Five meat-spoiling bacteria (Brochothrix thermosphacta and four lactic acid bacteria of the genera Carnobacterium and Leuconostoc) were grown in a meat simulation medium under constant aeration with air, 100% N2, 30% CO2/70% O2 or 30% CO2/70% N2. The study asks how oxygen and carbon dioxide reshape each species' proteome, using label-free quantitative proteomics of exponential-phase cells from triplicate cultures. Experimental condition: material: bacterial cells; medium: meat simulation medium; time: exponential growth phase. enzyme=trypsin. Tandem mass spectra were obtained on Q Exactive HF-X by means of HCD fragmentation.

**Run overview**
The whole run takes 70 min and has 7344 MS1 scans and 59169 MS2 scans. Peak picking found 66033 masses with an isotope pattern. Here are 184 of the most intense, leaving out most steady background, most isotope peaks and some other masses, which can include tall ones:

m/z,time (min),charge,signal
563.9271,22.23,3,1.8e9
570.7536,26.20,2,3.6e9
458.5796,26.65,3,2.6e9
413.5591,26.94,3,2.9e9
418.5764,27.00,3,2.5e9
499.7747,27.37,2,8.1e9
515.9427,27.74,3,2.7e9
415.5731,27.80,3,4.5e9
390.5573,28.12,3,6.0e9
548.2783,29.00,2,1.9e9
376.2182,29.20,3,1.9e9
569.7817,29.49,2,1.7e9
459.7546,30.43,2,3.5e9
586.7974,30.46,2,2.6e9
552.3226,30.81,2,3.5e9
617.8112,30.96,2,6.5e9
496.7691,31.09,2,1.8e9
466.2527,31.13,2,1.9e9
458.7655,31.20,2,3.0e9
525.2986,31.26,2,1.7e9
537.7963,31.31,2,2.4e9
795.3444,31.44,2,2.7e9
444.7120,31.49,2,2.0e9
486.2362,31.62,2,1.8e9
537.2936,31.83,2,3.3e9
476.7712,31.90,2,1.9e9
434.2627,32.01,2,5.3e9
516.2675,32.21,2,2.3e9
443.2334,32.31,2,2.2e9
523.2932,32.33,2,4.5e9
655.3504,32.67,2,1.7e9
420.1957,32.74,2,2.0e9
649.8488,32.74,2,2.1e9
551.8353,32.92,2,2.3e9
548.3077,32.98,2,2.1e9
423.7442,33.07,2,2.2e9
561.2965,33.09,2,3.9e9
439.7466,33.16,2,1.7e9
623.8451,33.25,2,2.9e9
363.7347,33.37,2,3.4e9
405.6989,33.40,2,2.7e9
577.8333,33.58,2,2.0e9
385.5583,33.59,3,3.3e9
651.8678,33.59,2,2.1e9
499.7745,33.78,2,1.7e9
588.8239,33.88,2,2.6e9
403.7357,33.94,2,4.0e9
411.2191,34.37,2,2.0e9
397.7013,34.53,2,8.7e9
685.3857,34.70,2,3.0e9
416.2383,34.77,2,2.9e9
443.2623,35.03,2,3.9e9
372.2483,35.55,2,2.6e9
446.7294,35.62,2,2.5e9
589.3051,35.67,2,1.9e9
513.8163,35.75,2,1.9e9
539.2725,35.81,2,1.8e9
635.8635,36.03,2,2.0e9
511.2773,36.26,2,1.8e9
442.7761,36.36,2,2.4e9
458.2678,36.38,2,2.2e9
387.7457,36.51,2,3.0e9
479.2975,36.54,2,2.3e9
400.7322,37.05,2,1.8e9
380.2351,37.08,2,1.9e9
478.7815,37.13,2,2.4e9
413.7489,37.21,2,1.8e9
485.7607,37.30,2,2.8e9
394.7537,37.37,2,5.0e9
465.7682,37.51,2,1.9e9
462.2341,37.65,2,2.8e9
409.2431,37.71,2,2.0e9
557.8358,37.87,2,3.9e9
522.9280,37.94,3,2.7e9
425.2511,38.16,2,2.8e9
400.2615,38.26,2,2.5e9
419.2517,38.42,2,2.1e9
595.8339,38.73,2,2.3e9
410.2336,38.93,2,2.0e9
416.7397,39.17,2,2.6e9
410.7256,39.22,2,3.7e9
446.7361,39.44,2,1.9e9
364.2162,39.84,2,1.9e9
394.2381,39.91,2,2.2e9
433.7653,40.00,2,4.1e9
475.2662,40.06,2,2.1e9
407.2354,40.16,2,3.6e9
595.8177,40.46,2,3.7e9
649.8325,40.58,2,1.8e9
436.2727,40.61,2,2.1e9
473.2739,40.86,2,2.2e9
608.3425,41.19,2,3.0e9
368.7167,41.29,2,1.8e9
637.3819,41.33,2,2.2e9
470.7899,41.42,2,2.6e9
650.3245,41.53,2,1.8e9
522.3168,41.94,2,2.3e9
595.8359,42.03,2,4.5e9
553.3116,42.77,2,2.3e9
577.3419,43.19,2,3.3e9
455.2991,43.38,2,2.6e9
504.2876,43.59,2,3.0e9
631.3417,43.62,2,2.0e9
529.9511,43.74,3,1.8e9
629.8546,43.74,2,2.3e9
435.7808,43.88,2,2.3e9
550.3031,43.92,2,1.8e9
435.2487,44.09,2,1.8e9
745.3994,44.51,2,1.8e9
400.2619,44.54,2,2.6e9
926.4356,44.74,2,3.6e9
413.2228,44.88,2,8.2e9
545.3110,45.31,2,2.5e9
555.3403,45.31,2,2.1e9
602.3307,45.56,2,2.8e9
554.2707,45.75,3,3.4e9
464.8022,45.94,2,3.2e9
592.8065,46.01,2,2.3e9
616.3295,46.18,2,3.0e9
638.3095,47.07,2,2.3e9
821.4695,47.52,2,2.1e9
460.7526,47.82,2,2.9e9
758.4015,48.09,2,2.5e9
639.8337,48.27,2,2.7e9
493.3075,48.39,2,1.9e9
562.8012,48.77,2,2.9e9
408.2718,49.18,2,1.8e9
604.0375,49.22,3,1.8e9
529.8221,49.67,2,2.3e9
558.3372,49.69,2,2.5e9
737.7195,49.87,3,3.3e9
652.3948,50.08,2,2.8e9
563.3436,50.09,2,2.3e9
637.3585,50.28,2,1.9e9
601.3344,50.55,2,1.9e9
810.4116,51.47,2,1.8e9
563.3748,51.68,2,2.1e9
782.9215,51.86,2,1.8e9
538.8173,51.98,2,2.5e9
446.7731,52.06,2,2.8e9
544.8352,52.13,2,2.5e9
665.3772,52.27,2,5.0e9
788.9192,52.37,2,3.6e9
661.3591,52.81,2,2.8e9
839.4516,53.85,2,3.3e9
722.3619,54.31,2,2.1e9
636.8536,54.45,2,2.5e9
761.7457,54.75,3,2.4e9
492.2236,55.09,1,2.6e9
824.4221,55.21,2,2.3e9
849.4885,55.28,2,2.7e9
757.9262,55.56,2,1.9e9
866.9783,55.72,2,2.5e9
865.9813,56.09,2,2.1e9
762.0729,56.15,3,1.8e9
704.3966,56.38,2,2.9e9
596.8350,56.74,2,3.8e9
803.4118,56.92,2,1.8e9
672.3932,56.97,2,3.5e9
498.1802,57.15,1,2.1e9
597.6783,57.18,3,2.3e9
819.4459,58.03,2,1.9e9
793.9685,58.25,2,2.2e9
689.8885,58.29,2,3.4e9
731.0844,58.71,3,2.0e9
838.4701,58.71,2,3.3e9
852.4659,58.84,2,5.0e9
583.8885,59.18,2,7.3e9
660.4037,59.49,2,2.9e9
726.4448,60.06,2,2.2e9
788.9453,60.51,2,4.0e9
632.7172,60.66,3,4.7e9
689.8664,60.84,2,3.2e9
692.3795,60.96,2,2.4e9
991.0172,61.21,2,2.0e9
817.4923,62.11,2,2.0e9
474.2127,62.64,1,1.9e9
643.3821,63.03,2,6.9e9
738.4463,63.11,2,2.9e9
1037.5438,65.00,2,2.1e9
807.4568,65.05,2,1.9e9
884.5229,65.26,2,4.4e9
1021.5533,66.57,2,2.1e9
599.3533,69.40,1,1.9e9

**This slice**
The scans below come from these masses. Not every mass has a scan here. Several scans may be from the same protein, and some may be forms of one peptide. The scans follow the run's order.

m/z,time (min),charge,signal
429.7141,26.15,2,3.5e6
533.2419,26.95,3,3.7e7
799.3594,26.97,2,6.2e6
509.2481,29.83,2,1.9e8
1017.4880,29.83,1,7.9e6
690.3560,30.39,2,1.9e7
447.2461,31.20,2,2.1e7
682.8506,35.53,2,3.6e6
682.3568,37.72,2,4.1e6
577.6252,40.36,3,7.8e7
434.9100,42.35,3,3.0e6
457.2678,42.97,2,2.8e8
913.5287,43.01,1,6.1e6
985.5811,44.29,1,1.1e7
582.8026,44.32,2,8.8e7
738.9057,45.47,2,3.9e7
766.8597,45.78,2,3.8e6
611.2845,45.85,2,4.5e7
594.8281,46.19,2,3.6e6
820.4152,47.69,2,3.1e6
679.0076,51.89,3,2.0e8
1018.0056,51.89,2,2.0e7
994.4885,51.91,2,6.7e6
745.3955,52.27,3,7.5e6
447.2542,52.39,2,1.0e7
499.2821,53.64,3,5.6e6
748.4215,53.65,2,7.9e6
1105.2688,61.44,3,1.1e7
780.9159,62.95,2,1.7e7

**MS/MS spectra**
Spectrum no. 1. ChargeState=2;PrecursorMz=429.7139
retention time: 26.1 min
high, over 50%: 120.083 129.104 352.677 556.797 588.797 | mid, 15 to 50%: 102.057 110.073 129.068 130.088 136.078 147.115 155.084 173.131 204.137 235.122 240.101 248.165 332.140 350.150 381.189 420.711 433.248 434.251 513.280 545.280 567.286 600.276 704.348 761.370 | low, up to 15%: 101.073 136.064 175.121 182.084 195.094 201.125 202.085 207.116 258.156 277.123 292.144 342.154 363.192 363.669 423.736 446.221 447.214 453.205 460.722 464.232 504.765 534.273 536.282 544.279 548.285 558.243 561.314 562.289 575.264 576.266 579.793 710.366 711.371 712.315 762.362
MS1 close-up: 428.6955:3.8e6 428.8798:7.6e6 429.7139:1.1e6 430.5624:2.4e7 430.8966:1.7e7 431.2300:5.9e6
Marked peaks: 147.115 y1 | 363.192 y3 | 567.286 y5 | 704.348 y6 | 352.677 y6^2 | 761.370 y7 | 381.189 y7^2 | 155.084 b2 | 292.144 b3 | 712.315 b7 | 129.104 y1-H2O | 130.088 y1-NH3 | 420.711 precursor-H2O^2 | 102.057 Imm-E | 110.073 Imm-H | 120.083 Imm-F
Best candidate: PGHGFSEK, 98%

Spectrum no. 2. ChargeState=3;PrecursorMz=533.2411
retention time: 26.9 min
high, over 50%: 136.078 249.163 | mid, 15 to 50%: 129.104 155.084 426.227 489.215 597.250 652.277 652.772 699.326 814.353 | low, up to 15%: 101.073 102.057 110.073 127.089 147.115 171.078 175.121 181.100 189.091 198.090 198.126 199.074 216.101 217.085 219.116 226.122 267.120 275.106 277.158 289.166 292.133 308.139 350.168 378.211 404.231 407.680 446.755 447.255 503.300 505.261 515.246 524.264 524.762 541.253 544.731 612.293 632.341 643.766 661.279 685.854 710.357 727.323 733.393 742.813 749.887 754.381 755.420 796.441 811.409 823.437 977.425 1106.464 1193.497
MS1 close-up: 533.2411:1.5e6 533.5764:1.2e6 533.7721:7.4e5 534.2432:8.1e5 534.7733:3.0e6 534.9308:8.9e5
Marked peaks: 175.121 y1 | 289.166 y2 | 426.227 y3 | 541.253 y4 | 612.293 y5 | 699.326 y6 | 350.168 y6^2 | 814.353 y7 | 407.680 y7^2 | 977.425 y8 | 489.215 y8^2 | 1106.464 y9 | 1193.497 y10 | 597.250 y10^2 | 661.279 y11^2 | 742.813 y12^2 | 277.158 b2 | 544.731 y9-H2O^2 | 652.277 y11-H2O^2 | 652.772 y11-NH3^2 | 249.163 a2 | 189.091 internal SE-CO | 198.090 internal QS-H2O | 199.074 internal SE-H2O | 216.101 internal QS | 217.085 internal SE | 292.133 internal YQ | 101.073 Imm-Q | 102.057 Imm-E | 110.073 Imm-H | 136.078 Imm-Y
Best candidate: IYQSEYDSADHNR, 99%
Further peaks fit a co-eluting peptide: VSM(ox)TEVAGTR, charge 2, m/z 533.77; its peaks: 404.231 y4 | 503.300 y5 | 632.341 y6 | 733.393 y7

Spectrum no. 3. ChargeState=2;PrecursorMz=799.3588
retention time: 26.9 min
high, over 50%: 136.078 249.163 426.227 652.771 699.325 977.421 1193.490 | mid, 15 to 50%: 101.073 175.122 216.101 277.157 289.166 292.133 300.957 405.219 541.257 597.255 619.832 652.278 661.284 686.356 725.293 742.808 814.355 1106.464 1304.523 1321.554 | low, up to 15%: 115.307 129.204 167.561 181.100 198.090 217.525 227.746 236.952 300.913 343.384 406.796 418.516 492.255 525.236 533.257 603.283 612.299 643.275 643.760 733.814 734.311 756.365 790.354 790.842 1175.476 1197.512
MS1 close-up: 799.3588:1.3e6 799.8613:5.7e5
The same neutral mass as scan 2, at another charge and at about the same time. The peaks in common include that scan's y6, y7, y8, y9, y10, y10^2, y11^2 and y12^2.
Marked peaks: 175.122 y1 | 289.166 y2 | 426.227 y3 | 541.257 y4 | 612.299 y5 | 699.325 y6 | 814.355 y7 | 977.421 y8 | 1106.464 y9 | 1193.490 y10 | 597.255 y10^2 | 1321.554 y11 | 661.284 y11^2 | 742.808 y12^2 | 277.157 b2 | 405.219 b3 | 492.255 b4 | 1175.476 y10-H2O | 1304.523 y11-NH3 | 652.278 y11-H2O^2 | 652.771 y11-NH3^2 | 733.814 y12-H2O^2 | 734.311 y12-NH3^2 | 603.283 b5-H2O | 249.163 a2 | 790.354 precursor-H2O^2 | 790.842 precursor-NH3^2 | 198.090 internal QS-H2O | 216.101 internal QS | 292.133 internal YQ | 101.073 Imm-Q | 136.078 Imm-Y
Best candidate: IYQSEYDSADHNR, 99%

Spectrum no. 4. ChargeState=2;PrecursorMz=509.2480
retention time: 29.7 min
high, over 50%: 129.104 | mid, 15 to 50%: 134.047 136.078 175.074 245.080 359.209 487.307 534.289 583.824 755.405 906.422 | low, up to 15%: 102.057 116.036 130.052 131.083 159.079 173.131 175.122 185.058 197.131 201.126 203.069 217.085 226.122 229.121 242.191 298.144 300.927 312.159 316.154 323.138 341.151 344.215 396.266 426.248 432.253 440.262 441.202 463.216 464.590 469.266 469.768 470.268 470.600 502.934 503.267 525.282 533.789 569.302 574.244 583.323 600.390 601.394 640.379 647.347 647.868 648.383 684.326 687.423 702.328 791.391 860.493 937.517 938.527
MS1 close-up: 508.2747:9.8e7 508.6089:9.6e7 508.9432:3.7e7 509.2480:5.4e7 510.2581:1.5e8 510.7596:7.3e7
Marked peaks: 134.047 y1 | 574.244 y5 | 203.069 b2 | 316.154 b3 | 640.379 b6 | 755.405 b7 | 116.036 y1-H2O | 245.080 y2-H2O | 684.326 y6-H2O | 185.058 b2-H2O | 298.144 b3-H2O | 175.074 a2 | 312.159 internal PVD | 441.202 internal PVDE | 102.057 Imm-E
Best candidate: DSIKPVDED, 99%

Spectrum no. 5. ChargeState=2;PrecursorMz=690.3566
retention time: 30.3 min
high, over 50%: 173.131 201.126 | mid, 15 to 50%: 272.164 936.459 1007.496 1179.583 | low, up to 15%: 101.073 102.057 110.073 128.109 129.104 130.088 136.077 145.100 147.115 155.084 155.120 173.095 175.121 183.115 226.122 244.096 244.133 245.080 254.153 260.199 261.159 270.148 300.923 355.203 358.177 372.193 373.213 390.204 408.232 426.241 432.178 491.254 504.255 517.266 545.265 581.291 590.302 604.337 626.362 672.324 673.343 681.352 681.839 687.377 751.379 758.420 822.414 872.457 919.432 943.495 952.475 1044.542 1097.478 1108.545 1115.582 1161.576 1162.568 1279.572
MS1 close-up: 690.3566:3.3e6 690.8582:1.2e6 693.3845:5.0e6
Marked peaks: 147.115 y1 | 261.159 y2 | 390.204 y3 | 491.254 y4 | 604.337 y5 | 751.379 y6 | 822.414 y7 | 936.459 y8 | 1007.496 y9 | 504.255 y9^2 | 1108.545 y10 | 1179.583 y11 | 590.302 y11^2 | 201.126 b2 | 272.164 b3 | 373.213 b4 | 129.104 y1-H2O | 130.088 y1-NH3 | 244.133 y2-NH3 | 372.193 y3-H2O | 687.377 y6-CH4SO | 758.420 y7-CH4SO | 872.457 y8-CH4SO | 919.432 y8-NH3 | 943.495 y9-CH4SO | 1044.542 y10-CH4SO | 1115.582 y11-CH4SO | 1161.576 y11-H2O | 1162.568 y11-NH3 | 581.291 y11-H2O^2 | 183.115 b2-H2O | 254.153 b3-H2O | 355.203 b4-H2O | 426.241 b5-H2O | 173.131 a2 | 681.352 precursor-H2O^2 | 681.839 precursor-NH3^2 | 145.100 internal AT-CO | 155.084 internal AT-H2O | 173.095 internal AT | 244.096 internal EN | 358.177 internal ATAN | 102.057 Imm-E
Best candidate: TVATANAM(ox)LTENK, 99%

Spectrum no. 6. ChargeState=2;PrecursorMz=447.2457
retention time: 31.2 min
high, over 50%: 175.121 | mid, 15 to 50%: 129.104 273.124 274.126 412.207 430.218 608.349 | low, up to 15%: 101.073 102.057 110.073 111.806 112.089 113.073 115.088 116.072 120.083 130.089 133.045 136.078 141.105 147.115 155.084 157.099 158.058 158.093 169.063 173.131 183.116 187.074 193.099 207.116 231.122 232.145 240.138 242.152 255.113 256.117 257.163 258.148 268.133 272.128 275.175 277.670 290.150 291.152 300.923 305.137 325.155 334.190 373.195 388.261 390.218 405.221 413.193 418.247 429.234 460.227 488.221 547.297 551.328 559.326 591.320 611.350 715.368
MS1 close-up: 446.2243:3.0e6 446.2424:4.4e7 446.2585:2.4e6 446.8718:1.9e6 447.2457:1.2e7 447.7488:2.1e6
Marked peaks: 147.115 y1 | 275.175 y2 | 388.261 y3 | 551.328 y4 | 608.349 y5 | 187.074 b2 | 129.104 y1-H2O | 130.089 y1-NH3 | 257.163 y2-H2O | 591.320 y5-NH3 | 169.063 b2-H2O | 268.133 b3-H2O | 325.155 b4-H2O | 488.221 b5-H2O | 102.057 a1 | 258.148 a3 | 101.073 Imm-Q | 136.078 Imm-Y
Best candidate: EGVGYIQK, 99%

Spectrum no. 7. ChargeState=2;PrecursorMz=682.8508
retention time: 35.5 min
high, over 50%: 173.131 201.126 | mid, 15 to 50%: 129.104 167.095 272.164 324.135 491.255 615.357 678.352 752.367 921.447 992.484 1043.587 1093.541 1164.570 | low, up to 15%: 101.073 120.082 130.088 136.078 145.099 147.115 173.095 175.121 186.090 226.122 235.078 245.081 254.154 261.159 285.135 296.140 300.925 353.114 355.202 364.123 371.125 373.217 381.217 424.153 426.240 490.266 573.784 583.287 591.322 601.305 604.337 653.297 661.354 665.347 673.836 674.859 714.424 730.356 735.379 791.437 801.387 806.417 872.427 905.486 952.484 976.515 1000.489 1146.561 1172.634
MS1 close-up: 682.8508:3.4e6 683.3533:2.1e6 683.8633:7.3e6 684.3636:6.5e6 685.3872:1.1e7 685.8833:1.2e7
Compared with scan 5, the neutral mass is about 15.01 Da lighter. Shared peaks include scan 5's b2, b3, b4, y1, y2, y4 and y5. Shifted by that mass: scan 5's y8 to 921.447, y9 to 992.484, y10 to 1093.541, y11 to 1164.570.
Marked peaks: 147.115 y1 | 261.159 y2 | 491.255 y4 | 604.337 y5 | 735.379 y6 | 806.417 y7 | 921.447 y8 | 992.484 y9 | 1093.541 y10 | 1164.570 y11 | 201.126 b2 | 272.164 b3 | 373.217 b4 | 129.104 y1-H2O | 130.088 y1-NH3 | 1146.561 y11-H2O | 573.784 y11-H2O^2 | 254.154 b3-H2O | 355.202 b4-H2O | 426.240 b5-H2O | 173.131 a2 | 145.099 internal AT-CO | 173.095 internal AT
Best candidate: TVATAN(deam)AMLTENK, 99%

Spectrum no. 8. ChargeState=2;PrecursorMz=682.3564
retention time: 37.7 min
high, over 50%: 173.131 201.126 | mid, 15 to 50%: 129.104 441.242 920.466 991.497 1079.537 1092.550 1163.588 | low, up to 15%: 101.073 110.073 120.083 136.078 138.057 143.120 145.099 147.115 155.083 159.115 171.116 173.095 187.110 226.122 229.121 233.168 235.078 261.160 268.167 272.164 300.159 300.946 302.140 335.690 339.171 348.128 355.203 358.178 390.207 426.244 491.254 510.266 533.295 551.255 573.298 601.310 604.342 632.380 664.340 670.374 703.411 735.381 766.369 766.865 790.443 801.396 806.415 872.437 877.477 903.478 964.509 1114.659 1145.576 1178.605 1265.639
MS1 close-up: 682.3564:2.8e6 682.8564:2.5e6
Against scan 7, this peptide measures about 0.99 Da lighter. Recurring here: that scan's b2, b3, y1, y2, y4, y5, y6 and y7. Moved by the same mass: scan 7's y8 to 920.466, y9 to 991.497, y10 to 1092.550, y11 to 1163.588.
Marked peaks: 147.115 y1 | 261.160 y2 | 390.207 y3 | 491.254 y4 | 604.342 y5 | 735.381 y6 | 806.415 y7 | 920.466 y8 | 991.497 y9 | 1092.550 y10 | 1163.588 y11 | 201.126 b2 | 272.164 b3 | 129.104 y1-H2O | 1145.576 y11-H2O | 573.298 y11-H2O^2 | 355.203 b4-H2O | 426.244 b5-H2O | 173.131 a2 | 143.120 internal VA-CO | 145.099 internal AT-CO | 155.083 internal AT-H2O | 171.116 internal VA | 173.095 internal AT | 358.178 internal ATAN
Best candidate: TVATANAMLTENK, 99%

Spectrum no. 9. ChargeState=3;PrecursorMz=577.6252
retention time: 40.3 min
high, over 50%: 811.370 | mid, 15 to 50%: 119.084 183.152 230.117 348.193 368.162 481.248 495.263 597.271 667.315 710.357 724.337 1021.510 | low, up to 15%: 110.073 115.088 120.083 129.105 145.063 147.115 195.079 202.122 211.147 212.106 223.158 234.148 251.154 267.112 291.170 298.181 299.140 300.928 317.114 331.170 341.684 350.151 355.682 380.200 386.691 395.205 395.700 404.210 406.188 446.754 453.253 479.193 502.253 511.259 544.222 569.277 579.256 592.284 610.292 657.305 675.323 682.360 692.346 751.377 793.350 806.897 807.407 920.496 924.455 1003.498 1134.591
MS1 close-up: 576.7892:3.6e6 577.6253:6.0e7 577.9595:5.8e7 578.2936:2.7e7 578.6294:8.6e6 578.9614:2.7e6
Marked peaks: 147.115 y1 | 234.148 y2 | 291.170 y3 | 348.193 y4 | 495.263 y5 | 610.292 y6 | 667.315 y7 | 724.337 y8 | 811.370 y9 | 406.188 y9^2 | 924.455 y10 | 1021.510 y11 | 511.259 y11^2 | 1134.591 y12 | 751.377 y15^2 | 230.117 b2 | 597.271 b5 | 299.140 b5^2 | 710.357 b6 | 355.682 b6^2 | 807.407 b7 | 404.210 b7^2 | 920.496 b8 | 129.105 y1-H2O | 592.284 y6-H2O | 1003.498 y11-H2O | 502.253 y11-H2O^2 | 806.897 y16-NH3^2 | 212.106 b2-H2O | 579.256 b5-H2O | 692.346 b6-H2O | 395.205 b7-H2O^2 | 395.700 b7-NH3^2 | 202.122 a2 | 569.277 a5 | 682.360 a6 | 145.063 internal SG | 183.152 internal LP-CO | 211.147 internal LP | 223.158 internal HL-CO | 251.154 internal HL | 267.112 internal EH | 298.181 internal PIS | 317.114 internal SGGD | 350.151 internal TEH-H2O | 368.162 internal TEH | 380.200 internal EHL | 481.248 internal TEHL | 110.073 Imm-H | 120.083 Imm-F
Best candidate: TQTEHLPISGGDFGGSK, 99%

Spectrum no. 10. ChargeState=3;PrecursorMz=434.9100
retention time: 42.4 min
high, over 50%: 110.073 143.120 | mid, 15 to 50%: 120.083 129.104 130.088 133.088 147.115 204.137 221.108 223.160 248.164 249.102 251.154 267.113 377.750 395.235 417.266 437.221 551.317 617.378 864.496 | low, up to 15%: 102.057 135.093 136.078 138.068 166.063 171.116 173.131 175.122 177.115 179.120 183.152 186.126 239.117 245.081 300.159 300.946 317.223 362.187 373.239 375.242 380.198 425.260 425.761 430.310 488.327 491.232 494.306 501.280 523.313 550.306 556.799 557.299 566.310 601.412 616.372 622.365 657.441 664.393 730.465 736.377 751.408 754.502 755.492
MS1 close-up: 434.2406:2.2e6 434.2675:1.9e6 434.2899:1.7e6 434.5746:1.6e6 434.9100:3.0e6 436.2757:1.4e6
Marked peaks: nothing assigned
Best candidate: unidentified

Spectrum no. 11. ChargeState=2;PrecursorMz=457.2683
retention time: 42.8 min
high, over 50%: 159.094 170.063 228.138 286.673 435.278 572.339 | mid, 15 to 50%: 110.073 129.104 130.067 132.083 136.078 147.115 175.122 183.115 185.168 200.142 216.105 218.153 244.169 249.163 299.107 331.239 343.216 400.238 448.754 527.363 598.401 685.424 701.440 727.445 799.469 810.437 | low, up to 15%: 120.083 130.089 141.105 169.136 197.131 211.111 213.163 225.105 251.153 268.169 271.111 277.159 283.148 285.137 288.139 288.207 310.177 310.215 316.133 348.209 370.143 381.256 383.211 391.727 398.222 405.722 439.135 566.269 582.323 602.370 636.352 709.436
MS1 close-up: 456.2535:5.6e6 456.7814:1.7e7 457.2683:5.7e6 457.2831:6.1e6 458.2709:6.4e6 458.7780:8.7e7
Marked peaks: 147.115 y1 | 218.153 y2 | 331.239 y3 | 527.363 y5 | 598.401 y6 | 727.445 y7 | 316.133 b2 | 129.104 y1-H2O | 130.089 y1-NH3 | 200.142 y2-H2O | 709.436 y7-H2O | 288.139 a2 | 448.754 precursor-NH3^2 | 268.169 internal APV | 310.215 internal PVI | 381.256 internal APVI | 159.094 Imm-W
Best candidate: WEAPVIAK, 99%
Further peaks fit a co-eluting peptide: INIHFIR, charge 2, m/z 456.78; its peaks: 175.122 y1 | 228.138 b2 | 288.207 y2 | 435.278 y3 | 572.339 y4 | 685.424 y5 | 799.469 y6

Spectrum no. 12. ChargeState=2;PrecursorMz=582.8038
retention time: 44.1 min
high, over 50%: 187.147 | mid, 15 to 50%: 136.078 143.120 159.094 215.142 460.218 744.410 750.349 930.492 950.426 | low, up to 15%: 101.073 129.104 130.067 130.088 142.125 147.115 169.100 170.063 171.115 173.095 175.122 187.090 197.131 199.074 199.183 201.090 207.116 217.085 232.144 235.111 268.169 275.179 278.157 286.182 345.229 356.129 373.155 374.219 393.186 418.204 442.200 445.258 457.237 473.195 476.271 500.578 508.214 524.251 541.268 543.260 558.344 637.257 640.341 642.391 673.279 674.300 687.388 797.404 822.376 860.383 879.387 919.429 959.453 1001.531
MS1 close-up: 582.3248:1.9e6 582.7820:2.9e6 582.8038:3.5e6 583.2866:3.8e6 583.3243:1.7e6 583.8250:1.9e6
Marked peaks: 175.122 y1 | 374.219 y3 | 445.258 y4 | 558.344 y5 | 687.388 y6 | 744.410 y7 | 930.492 y8 | 1001.531 y9 | 235.111 b2 | 457.237 y8-NH3^2 | 207.116 a2 | 373.155 internal WGE | 101.073 Imm-Q | 136.078 Imm-Y | 159.094 Imm-W
Best candidate: YAWGEIAAQR, 99%
Further peaks fit a co-eluting peptide: TIAELEDDMK, charge 2, m/z 582.79; its peaks: 147.115 y1 | 215.142 b2 | 278.157 y2 | 286.182 b3 | 393.186 y3 | 508.214 y4 | 637.257 y5 | 750.349 y6 | 879.387 y7 | 950.426 y8

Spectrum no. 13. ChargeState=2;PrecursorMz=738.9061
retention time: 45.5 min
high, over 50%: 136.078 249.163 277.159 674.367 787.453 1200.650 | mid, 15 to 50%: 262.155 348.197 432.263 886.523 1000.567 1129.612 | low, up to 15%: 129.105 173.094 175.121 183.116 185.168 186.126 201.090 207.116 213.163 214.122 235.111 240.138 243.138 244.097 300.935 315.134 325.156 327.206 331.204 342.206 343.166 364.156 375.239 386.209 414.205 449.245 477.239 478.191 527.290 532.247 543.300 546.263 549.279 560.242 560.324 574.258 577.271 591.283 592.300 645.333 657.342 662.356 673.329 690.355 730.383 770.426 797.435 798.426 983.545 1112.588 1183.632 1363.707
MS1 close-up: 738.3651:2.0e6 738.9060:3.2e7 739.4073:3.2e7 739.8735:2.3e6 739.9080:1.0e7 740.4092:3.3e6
Marked peaks: 175.121 y1 | 262.155 y2 | 375.239 y3 | 432.263 y4 | 560.324 y5 | 674.367 y6 | 787.453 y7 | 886.523 y8 | 1000.567 y9 | 1129.612 y10 | 1200.650 y11 | 1363.707 y12 | 277.159 b2 | 348.197 b3 | 477.239 b4 | 591.283 b5 | 690.355 b6 | 543.300 y5-NH3 | 657.342 y6-NH3 | 770.426 y7-NH3 | 983.545 y9-NH3 | 1112.588 y10-NH3 | 1183.632 y11-NH3 | 574.258 b5-NH3 | 673.329 b6-NH3 | 249.163 a2 | 449.245 a4 | 662.356 a6 | 173.094 internal AE-CO | 185.168 internal VL-CO | 186.126 internal NV-CO | 201.090 internal AE | 207.116 internal YA-CO | 213.163 internal VL | 214.122 internal NV | 235.111 internal YA | 244.097 internal EN | 315.134 internal AEN | 325.156 internal ENV-H2O | 327.206 internal NVL | 343.166 internal ENV | 364.156 internal YAE | 386.209 internal QGIS | 414.205 internal AENV | 136.078 Imm-Y
Best candidate: IYAENVLNQGISR, 99%

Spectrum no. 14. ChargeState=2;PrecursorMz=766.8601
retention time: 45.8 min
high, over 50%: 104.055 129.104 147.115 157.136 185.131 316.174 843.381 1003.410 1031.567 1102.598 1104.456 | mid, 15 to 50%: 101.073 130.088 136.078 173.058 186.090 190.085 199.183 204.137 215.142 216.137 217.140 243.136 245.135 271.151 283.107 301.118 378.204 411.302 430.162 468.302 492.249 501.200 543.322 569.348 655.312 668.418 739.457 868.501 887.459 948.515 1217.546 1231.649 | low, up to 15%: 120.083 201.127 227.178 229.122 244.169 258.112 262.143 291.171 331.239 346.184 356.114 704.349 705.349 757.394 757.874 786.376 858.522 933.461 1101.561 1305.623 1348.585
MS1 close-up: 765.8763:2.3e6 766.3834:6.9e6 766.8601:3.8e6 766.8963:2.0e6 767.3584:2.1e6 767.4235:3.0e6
Marked peaks: 147.115 y1 | 204.137 y2 | 291.171 y3 | 378.204 y4 | 492.249 y5 | 655.312 y6 | 843.381 y8 | 1003.410 y9 | 1104.456 y10 | 1217.546 y11 | 1348.585 y12 | 185.131 b2 | 316.174 b3 | 129.104 y1-H2O | 130.088 y1-NH3 | 157.136 a2 | 215.142 internal LT | 217.140 internal LM-CO | 245.135 internal LM | 346.184 internal MLT | 104.055 Imm-M | 136.078 Imm-Y
Best candidate: ALMLTC(cam)GMYNSSGK, 99%
Further peaks fit a co-eluting peptide: DGQEAYEAVTHALK, charge 2, m/z 766.38; its peaks: 173.058 b2 | 301.118 b3 | 331.239 y3 | 430.162 b4 | 468.302 y4 | 501.200 b5 | 569.348 y5 | 668.418 y6 | 739.457 y7 | 868.501 y8 | 1031.567 y9 | 1102.598 y10 | 1231.649 y11

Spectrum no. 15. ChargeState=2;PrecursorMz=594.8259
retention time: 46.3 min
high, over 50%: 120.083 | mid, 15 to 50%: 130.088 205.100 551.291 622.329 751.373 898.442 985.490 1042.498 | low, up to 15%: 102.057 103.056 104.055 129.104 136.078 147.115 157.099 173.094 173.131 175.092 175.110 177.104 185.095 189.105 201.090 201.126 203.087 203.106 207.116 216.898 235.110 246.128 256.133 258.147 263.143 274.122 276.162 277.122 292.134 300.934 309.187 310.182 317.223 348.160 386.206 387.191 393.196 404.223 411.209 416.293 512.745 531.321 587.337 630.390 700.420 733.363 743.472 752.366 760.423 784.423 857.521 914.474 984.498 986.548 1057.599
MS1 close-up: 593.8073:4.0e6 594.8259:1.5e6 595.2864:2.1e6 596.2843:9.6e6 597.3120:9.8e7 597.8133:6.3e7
Marked peaks: 147.115 y1 | 317.223 y3 | 416.293 y4 | 531.321 y5 | 630.390 y6 | 743.472 y7 | 857.521 y8 | 1057.599 y10 | 203.087 b2 | 129.104 y1-H2O | 130.088 y1-NH3 | 175.092 a2 | 102.057 Imm-E | 104.055 Imm-M
Best candidate: MAENIVDVAVK, 99%
Further peaks fit a co-eluting peptide: FGSFEAFQEK, charge 2, m/z 595.29; its peaks: 205.100 b2 | 292.134 b3 | 551.291 y4 | 622.329 y5 | 751.373 y6 | 898.442 y7 | 1042.498 y9

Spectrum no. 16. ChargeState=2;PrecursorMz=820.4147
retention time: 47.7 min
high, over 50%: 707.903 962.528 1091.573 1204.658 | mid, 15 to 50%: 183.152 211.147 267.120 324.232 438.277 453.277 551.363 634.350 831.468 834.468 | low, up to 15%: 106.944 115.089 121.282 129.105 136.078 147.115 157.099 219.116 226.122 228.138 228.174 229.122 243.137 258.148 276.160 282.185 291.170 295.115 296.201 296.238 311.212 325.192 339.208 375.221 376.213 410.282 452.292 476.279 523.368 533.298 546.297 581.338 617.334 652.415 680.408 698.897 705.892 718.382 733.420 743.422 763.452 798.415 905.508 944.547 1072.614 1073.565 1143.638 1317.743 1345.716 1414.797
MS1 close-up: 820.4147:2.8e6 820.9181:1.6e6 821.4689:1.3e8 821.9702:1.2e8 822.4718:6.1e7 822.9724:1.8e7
Marked peaks: 147.115 y1 | 546.297 y5 | 617.334 y6 | 718.382 y7 | 831.468 y8 | 944.547 y9 | 1072.614 y10 | 1345.716 y13 | 295.115 b2 | 129.105 y1-H2O | 267.120 a2 | 136.078 Imm-Y
Best candidate: YMSDAQIITAGDNLK, 90%

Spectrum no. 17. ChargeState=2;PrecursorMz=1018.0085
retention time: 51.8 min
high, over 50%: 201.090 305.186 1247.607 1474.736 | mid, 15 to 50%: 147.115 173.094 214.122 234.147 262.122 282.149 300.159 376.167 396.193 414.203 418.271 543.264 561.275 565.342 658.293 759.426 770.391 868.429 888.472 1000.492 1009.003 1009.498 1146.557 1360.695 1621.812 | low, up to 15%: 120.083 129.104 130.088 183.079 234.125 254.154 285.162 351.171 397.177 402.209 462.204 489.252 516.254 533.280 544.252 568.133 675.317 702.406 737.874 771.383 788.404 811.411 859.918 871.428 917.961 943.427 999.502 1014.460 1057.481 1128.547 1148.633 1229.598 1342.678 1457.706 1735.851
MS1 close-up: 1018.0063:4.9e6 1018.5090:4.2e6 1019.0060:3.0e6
Marked peaks: 147.115 y1 | 234.147 y2 | 305.186 y3 | 418.271 y4 | 565.342 y5 | 702.406 y6 | 759.426 y7 | 888.472 y8 | 1146.557 y10 | 1247.607 y11 | 1360.695 y12 | 1474.736 y13 | 737.874 y13^2 | 1621.812 y14 | 811.411 y14^2 | 1735.851 y15 | 868.429 y15^2 | 917.961 y16^2 | 201.090 b2 | 300.159 b3 | 414.203 b4 | 561.275 b5 | 675.317 b6 | 788.404 b7 | 129.104 y1-H2O | 130.088 y1-NH3 | 999.502 y9-H2O | 1128.547 y10-H2O | 1229.598 y11-H2O | 1342.678 y12-H2O | 1457.706 y13-NH3 | 859.918 y15-NH3^2 | 183.079 b2-H2O | 282.149 b3-H2O | 396.193 b4-H2O | 397.177 b4-NH3 | 543.264 b5-H2O | 544.252 b5-NH3 | 658.293 b6-NH3 | 770.391 b7-H2O | 771.383 b7-NH3 | 1000.492 b9-H2O | 173.094 a2 | 533.280 a5 | 1009.003 precursor-H2O^2 | 1009.498 precursor-NH3^2 | 214.122 internal VN | 234.125 internal NF-CO | 262.122 internal NF | 285.162 internal AVN | 376.167 internal NFN | 489.252 internal NFNL | 120.083 Imm-F
Best candidate: EAVNFNLTEEEGHFLASK, 99%

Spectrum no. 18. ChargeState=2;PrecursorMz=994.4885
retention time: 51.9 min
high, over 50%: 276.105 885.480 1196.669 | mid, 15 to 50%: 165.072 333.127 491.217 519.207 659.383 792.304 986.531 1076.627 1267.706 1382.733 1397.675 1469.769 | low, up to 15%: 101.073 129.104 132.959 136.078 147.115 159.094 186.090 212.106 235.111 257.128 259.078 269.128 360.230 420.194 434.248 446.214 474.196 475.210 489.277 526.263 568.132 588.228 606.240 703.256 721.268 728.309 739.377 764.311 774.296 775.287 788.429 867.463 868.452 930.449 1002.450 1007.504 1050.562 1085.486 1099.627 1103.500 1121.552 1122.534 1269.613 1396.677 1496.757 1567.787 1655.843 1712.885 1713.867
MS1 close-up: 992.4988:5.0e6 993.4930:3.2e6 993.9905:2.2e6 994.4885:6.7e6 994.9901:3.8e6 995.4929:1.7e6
Marked peaks: 147.115 y1 | 360.230 y3 | 489.277 y4 | 659.383 y6 | 788.429 y7 | 885.480 y8 | 986.531 y9 | 1196.669 y11 | 1267.706 y12 | 1382.733 y13 | 1469.769 y14 | 1655.843 y15 | 1712.885 y16 | 276.105 b2 | 333.127 b3 | 519.207 b4 | 606.240 b5 | 721.268 b6 | 792.304 b7 | 1002.450 b9 | 1103.500 b10 | 129.104 y1-H2O | 867.463 y8-H2O | 868.452 y8-NH3 | 212.106 b2-CH4SO | 259.078 b2-NH3 | 269.128 b3-CH4SO | 588.228 b5-H2O | 703.256 b6-H2O | 728.309 b7-CH4SO | 774.296 b7-H2O | 775.287 b7-NH3 | 1085.486 b10-H2O | 491.217 a4 | 764.311 a7 | 186.090 internal QG | 101.073 Imm-Q | 159.094 Imm-W
Best candidate: M(ox)QGWSDAPLTPEGLENVK, 99%

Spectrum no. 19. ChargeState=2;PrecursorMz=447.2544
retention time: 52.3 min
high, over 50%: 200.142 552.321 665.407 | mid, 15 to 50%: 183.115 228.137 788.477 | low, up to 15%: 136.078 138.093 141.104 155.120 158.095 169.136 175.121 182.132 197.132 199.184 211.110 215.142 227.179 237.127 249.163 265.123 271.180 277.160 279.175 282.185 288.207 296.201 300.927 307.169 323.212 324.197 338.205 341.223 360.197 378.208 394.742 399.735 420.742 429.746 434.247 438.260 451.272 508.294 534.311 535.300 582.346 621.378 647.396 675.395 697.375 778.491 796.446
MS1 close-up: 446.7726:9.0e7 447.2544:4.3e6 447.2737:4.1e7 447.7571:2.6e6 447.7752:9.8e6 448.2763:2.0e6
Marked peaks: 175.121 y1 | 288.207 y2 | 582.346 y4 | 697.375 y5 | 796.446 y6 | 197.132 b2 | 158.095 y1-NH3 | 271.180 y2-NH3 | 169.136 a2
Best candidate: PVDFFIR, 75%; other, 25%

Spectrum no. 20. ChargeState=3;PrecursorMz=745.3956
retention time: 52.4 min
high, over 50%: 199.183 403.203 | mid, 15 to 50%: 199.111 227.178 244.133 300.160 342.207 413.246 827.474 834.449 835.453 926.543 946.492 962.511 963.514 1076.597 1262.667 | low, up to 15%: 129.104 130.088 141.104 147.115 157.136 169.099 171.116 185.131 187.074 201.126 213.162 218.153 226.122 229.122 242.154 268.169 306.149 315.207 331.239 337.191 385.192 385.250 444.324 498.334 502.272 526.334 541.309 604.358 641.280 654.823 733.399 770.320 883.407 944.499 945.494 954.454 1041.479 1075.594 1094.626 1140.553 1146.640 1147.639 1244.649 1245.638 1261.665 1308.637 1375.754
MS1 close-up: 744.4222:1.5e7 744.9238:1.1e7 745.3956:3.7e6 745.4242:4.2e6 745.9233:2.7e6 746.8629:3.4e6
Marked peaks: 147.115 y1 | 641.280 y5 | 770.320 y6 | 883.407 y7 | 954.454 y8 | 1041.479 y9 | 1140.553 y10 | 1308.637 y12 | 654.823 y12^2 | 827.474 b7 | 926.543 b8 | 1094.626 b10 | 129.104 y1-H2O | 130.088 y1-NH3
Best candidate: RIIETVDVPAVSALEC(cam)GNYK, 90%
Further peaks fit a co-eluting peptide: IIDAIQTEC(cam)LLAK, charge 2, m/z 744.42; its peaks: 218.153 y2 | 227.178 b2 | 331.239 y3 | 342.207 b3 | 413.246 b4 | 444.324 y4 | 526.334 b5 | 604.358 y5 | 733.399 y6 | 834.449 y7 | 962.511 y8 | 1075.594 y9 | 1146.640 y10 | 1261.665 y11

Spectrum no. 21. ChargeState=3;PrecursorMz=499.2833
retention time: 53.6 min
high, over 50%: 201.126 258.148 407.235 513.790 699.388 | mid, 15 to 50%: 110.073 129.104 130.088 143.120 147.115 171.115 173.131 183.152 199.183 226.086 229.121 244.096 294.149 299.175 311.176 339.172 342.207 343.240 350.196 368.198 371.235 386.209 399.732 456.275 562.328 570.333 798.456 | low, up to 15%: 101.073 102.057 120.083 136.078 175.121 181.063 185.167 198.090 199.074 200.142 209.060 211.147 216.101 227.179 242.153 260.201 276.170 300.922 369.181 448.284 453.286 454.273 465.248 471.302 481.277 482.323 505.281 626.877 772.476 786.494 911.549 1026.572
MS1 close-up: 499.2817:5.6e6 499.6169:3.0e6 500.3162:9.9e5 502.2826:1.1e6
Marked peaks: 147.115 y1 | 260.201 y2 | 448.284 y4 | 562.328 y5 | 699.388 y6 | 350.196 y6^2 | 798.456 y7 | 399.732 y7^2 | 911.549 y8 | 456.275 y8^2 | 1026.572 y9 | 513.790 y9^2 | 570.333 y10^2 | 626.877 y11^2 | 244.096 b2 | 129.104 y1-H2O | 130.088 y1-NH3 | 343.240 y3-H2O | 505.281 y9-NH3^2 | 226.086 b2-H2O | 339.172 b3-H2O | 102.057 a1 | 216.101 a2 | 199.183 internal LI-CO | 201.126 internal ID-CO | 227.179 internal LI | 229.121 internal ID | 342.207 internal LID | 110.073 Imm-H
Best candidate: ENLIDLVHNSTLK, 99%

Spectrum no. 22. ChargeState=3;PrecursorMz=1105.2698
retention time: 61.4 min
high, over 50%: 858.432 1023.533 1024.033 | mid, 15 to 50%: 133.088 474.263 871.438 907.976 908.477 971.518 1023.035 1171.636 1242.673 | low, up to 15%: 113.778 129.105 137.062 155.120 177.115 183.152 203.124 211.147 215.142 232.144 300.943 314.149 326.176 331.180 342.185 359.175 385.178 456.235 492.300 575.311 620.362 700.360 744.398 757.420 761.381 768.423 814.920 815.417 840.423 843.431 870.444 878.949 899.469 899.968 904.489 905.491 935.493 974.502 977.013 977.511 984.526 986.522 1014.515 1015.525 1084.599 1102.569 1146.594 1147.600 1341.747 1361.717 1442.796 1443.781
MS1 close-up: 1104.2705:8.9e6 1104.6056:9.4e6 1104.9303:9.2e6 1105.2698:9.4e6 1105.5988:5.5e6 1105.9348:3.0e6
Marked peaks: 474.263 y4 | 575.311 y5 | 761.381 y7 | 858.432 y8 | 971.518 y9 | 1084.599 y10 | 1171.636 y11 | 1242.673 y12 | 1341.747 y13 | 1442.796 y14 | 744.398 b7 | 1102.569 b10 | 814.920 b15^2 | 843.431 b16^2 | 878.949 b17^2 | 935.493 b18^2 | 129.105 y1-H2O | 840.423 y8-H2O | 870.444 b17-NH3^2 | 977.013 b19-H2O^2 | 977.511 b19-NH3^2 | 215.142 a2 | 314.149 internal NAGA | 359.175 internal PFN | 385.178 internal PGET | 456.235 internal NPMI | 700.360 internal PFNPMI | 815.417 b15^2 isotope
Best candidate: LESANTKPFNPMINAGAITVASLLPGETPTEK with an M+2 precursor, 90%

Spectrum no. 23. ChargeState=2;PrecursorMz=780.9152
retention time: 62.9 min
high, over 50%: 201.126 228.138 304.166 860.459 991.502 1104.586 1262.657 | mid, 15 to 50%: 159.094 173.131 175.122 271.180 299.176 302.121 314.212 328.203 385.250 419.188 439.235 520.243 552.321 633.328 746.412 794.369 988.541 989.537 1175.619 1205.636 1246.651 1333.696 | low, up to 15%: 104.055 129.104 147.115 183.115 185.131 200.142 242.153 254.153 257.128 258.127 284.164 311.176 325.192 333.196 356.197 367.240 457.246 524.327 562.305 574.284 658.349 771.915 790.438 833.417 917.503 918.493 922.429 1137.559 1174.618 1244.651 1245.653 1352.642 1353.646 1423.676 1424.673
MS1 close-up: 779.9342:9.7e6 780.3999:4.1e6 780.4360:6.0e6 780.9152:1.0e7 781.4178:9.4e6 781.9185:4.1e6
Marked peaks: 175.122 y1 | 304.166 y2 | 520.243 y4 | 633.328 y5 | 746.412 y6 | 860.459 y7 | 991.502 y8 | 1104.586 y9 | 1205.636 y10 | 1262.657 y11 | 1333.696 y12 | 228.138 b3 | 299.176 b4 | 356.197 b5 | 457.246 b6 | 1244.651 y11-H2O | 658.349 y12-H2O^2 | 439.235 b6-H2O | 552.321 b7-H2O | 200.142 a3 | 271.180 a4 | 328.203 a5 | 771.915 precursor-H2O^2 | 104.055 Imm-M | 1245.653 y11-H2O isotope
Best candidate: AGVAGTLMNLLTDER, 99%

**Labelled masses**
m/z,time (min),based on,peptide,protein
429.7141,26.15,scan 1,PGHGFSEK,glpD
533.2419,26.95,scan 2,IYQSEYDSADHNR,glsA
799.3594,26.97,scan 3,IYQSEYDSADHNR,glsA
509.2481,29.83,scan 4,DSIKPVDED,glpD
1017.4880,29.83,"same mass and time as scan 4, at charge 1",DSIKPVDED,glpD
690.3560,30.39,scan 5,TVATANAM(ox)LTENK,"phosphoglycerate mutase (2,3-diphosphoglycerate-dependent) (A0A1D2LUP8)"
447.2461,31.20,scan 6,EGVGYIQK,DUF1798 domain-containing protein (A0A1D2K9D3)
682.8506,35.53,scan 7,TVATAN(deam)AMLTENK,"phosphoglycerate mutase (2,3-diphosphoglycerate-dependent) (A0A1D2LUP8)"
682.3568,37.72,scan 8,TVATANAMLTENK,"phosphoglycerate mutase (2,3-diphosphoglycerate-dependent) (A0A1D2LUP8)"
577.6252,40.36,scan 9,TQTEHLPISGGDFGGSK,glpD
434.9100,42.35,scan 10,unknown,-
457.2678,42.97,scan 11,WEAPVIAK,glpD
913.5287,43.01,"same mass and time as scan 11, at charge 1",WEAPVIAK,glpD
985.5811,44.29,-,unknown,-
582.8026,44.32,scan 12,YAWGEIAAQR,"phosphoglycerate mutase (2,3-diphosphoglycerate-dependent) (A0A1D2LUP8)"
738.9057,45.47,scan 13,IYAENVLNQGISR,luxS
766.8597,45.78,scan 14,ALMLTC(cam)GMYNSSGK,glsA
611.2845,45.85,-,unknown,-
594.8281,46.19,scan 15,MAENIVDVAVK,glpD
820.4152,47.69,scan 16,YMSDAQIITAGDNLK,DUF1798 domain-containing protein (A0A1D2K9D3)
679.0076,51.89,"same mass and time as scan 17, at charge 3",EAVNFNLTEEEGHFLASK,glpD
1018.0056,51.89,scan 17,EAVNFNLTEEEGHFLASK,glpD
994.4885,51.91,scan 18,M(ox)QGWSDAPLTPEGLENVK,"phosphoglycerate mutase (2,3-diphosphoglycerate-dependent) (A0A1D2LUP8)"
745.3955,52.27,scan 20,RIIETVDVPAVSALEC(cam)GNYK,luxS
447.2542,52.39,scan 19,PVDFFIR (uncertain),"glpD, if the peptide is right"
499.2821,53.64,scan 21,ENLIDLVHNSTLK,glsA
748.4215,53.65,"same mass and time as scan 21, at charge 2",ENLIDLVHNSTLK,glsA
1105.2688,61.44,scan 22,LESANTKPFNPMINAGAITVASLLPGETPTEK with an M+2 precursor,glsA
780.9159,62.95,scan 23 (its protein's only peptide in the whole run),AGVAGTLMNLLTDER,tadA (rests on one peptide)

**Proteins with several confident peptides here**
- Scans 1, 4, 9, 11, 15 and 17: 6 peptides of Glycerol-3-phosphate dehydrogenase (glpD, A0A2X0PVG8). These scans cover residues 383-393, 396-420, 432-449, 510-517 and 542-550 of its 550 residues. Scan 19 may belong here too.
- Scans 2, 3, 14, 21 and 22: 4 peptides of Glutaminase (glsA, A0A1D2KID4). These scans cover residues 3-15, 98-129, 151-163 and 227-240 of its 307 residues.
- Scans 5, 7, 8, 12 and 18: 3 peptides of phosphoglycerate mutase (2,3-diphosphoglycerate-dependent) (CNY62_04110, A0A1D2LUP8). These scans cover residues 23-40, 62-74 and 102-111 of its 223 residues.
- Scans 6 and 16: 2 peptides of DUF1798 domain-containing protein (BTBSAS_210021, A0A1D2K9D3). These scans cover residues 54-61 and 66-80 of its 120 residues.
- Scans 13 and 20: 2 peptides of S-ribosylhomocysteine lyase (luxS, A0A1D2LQ15). These scans cover residues 106-125 and 134-146 of its 153 residues.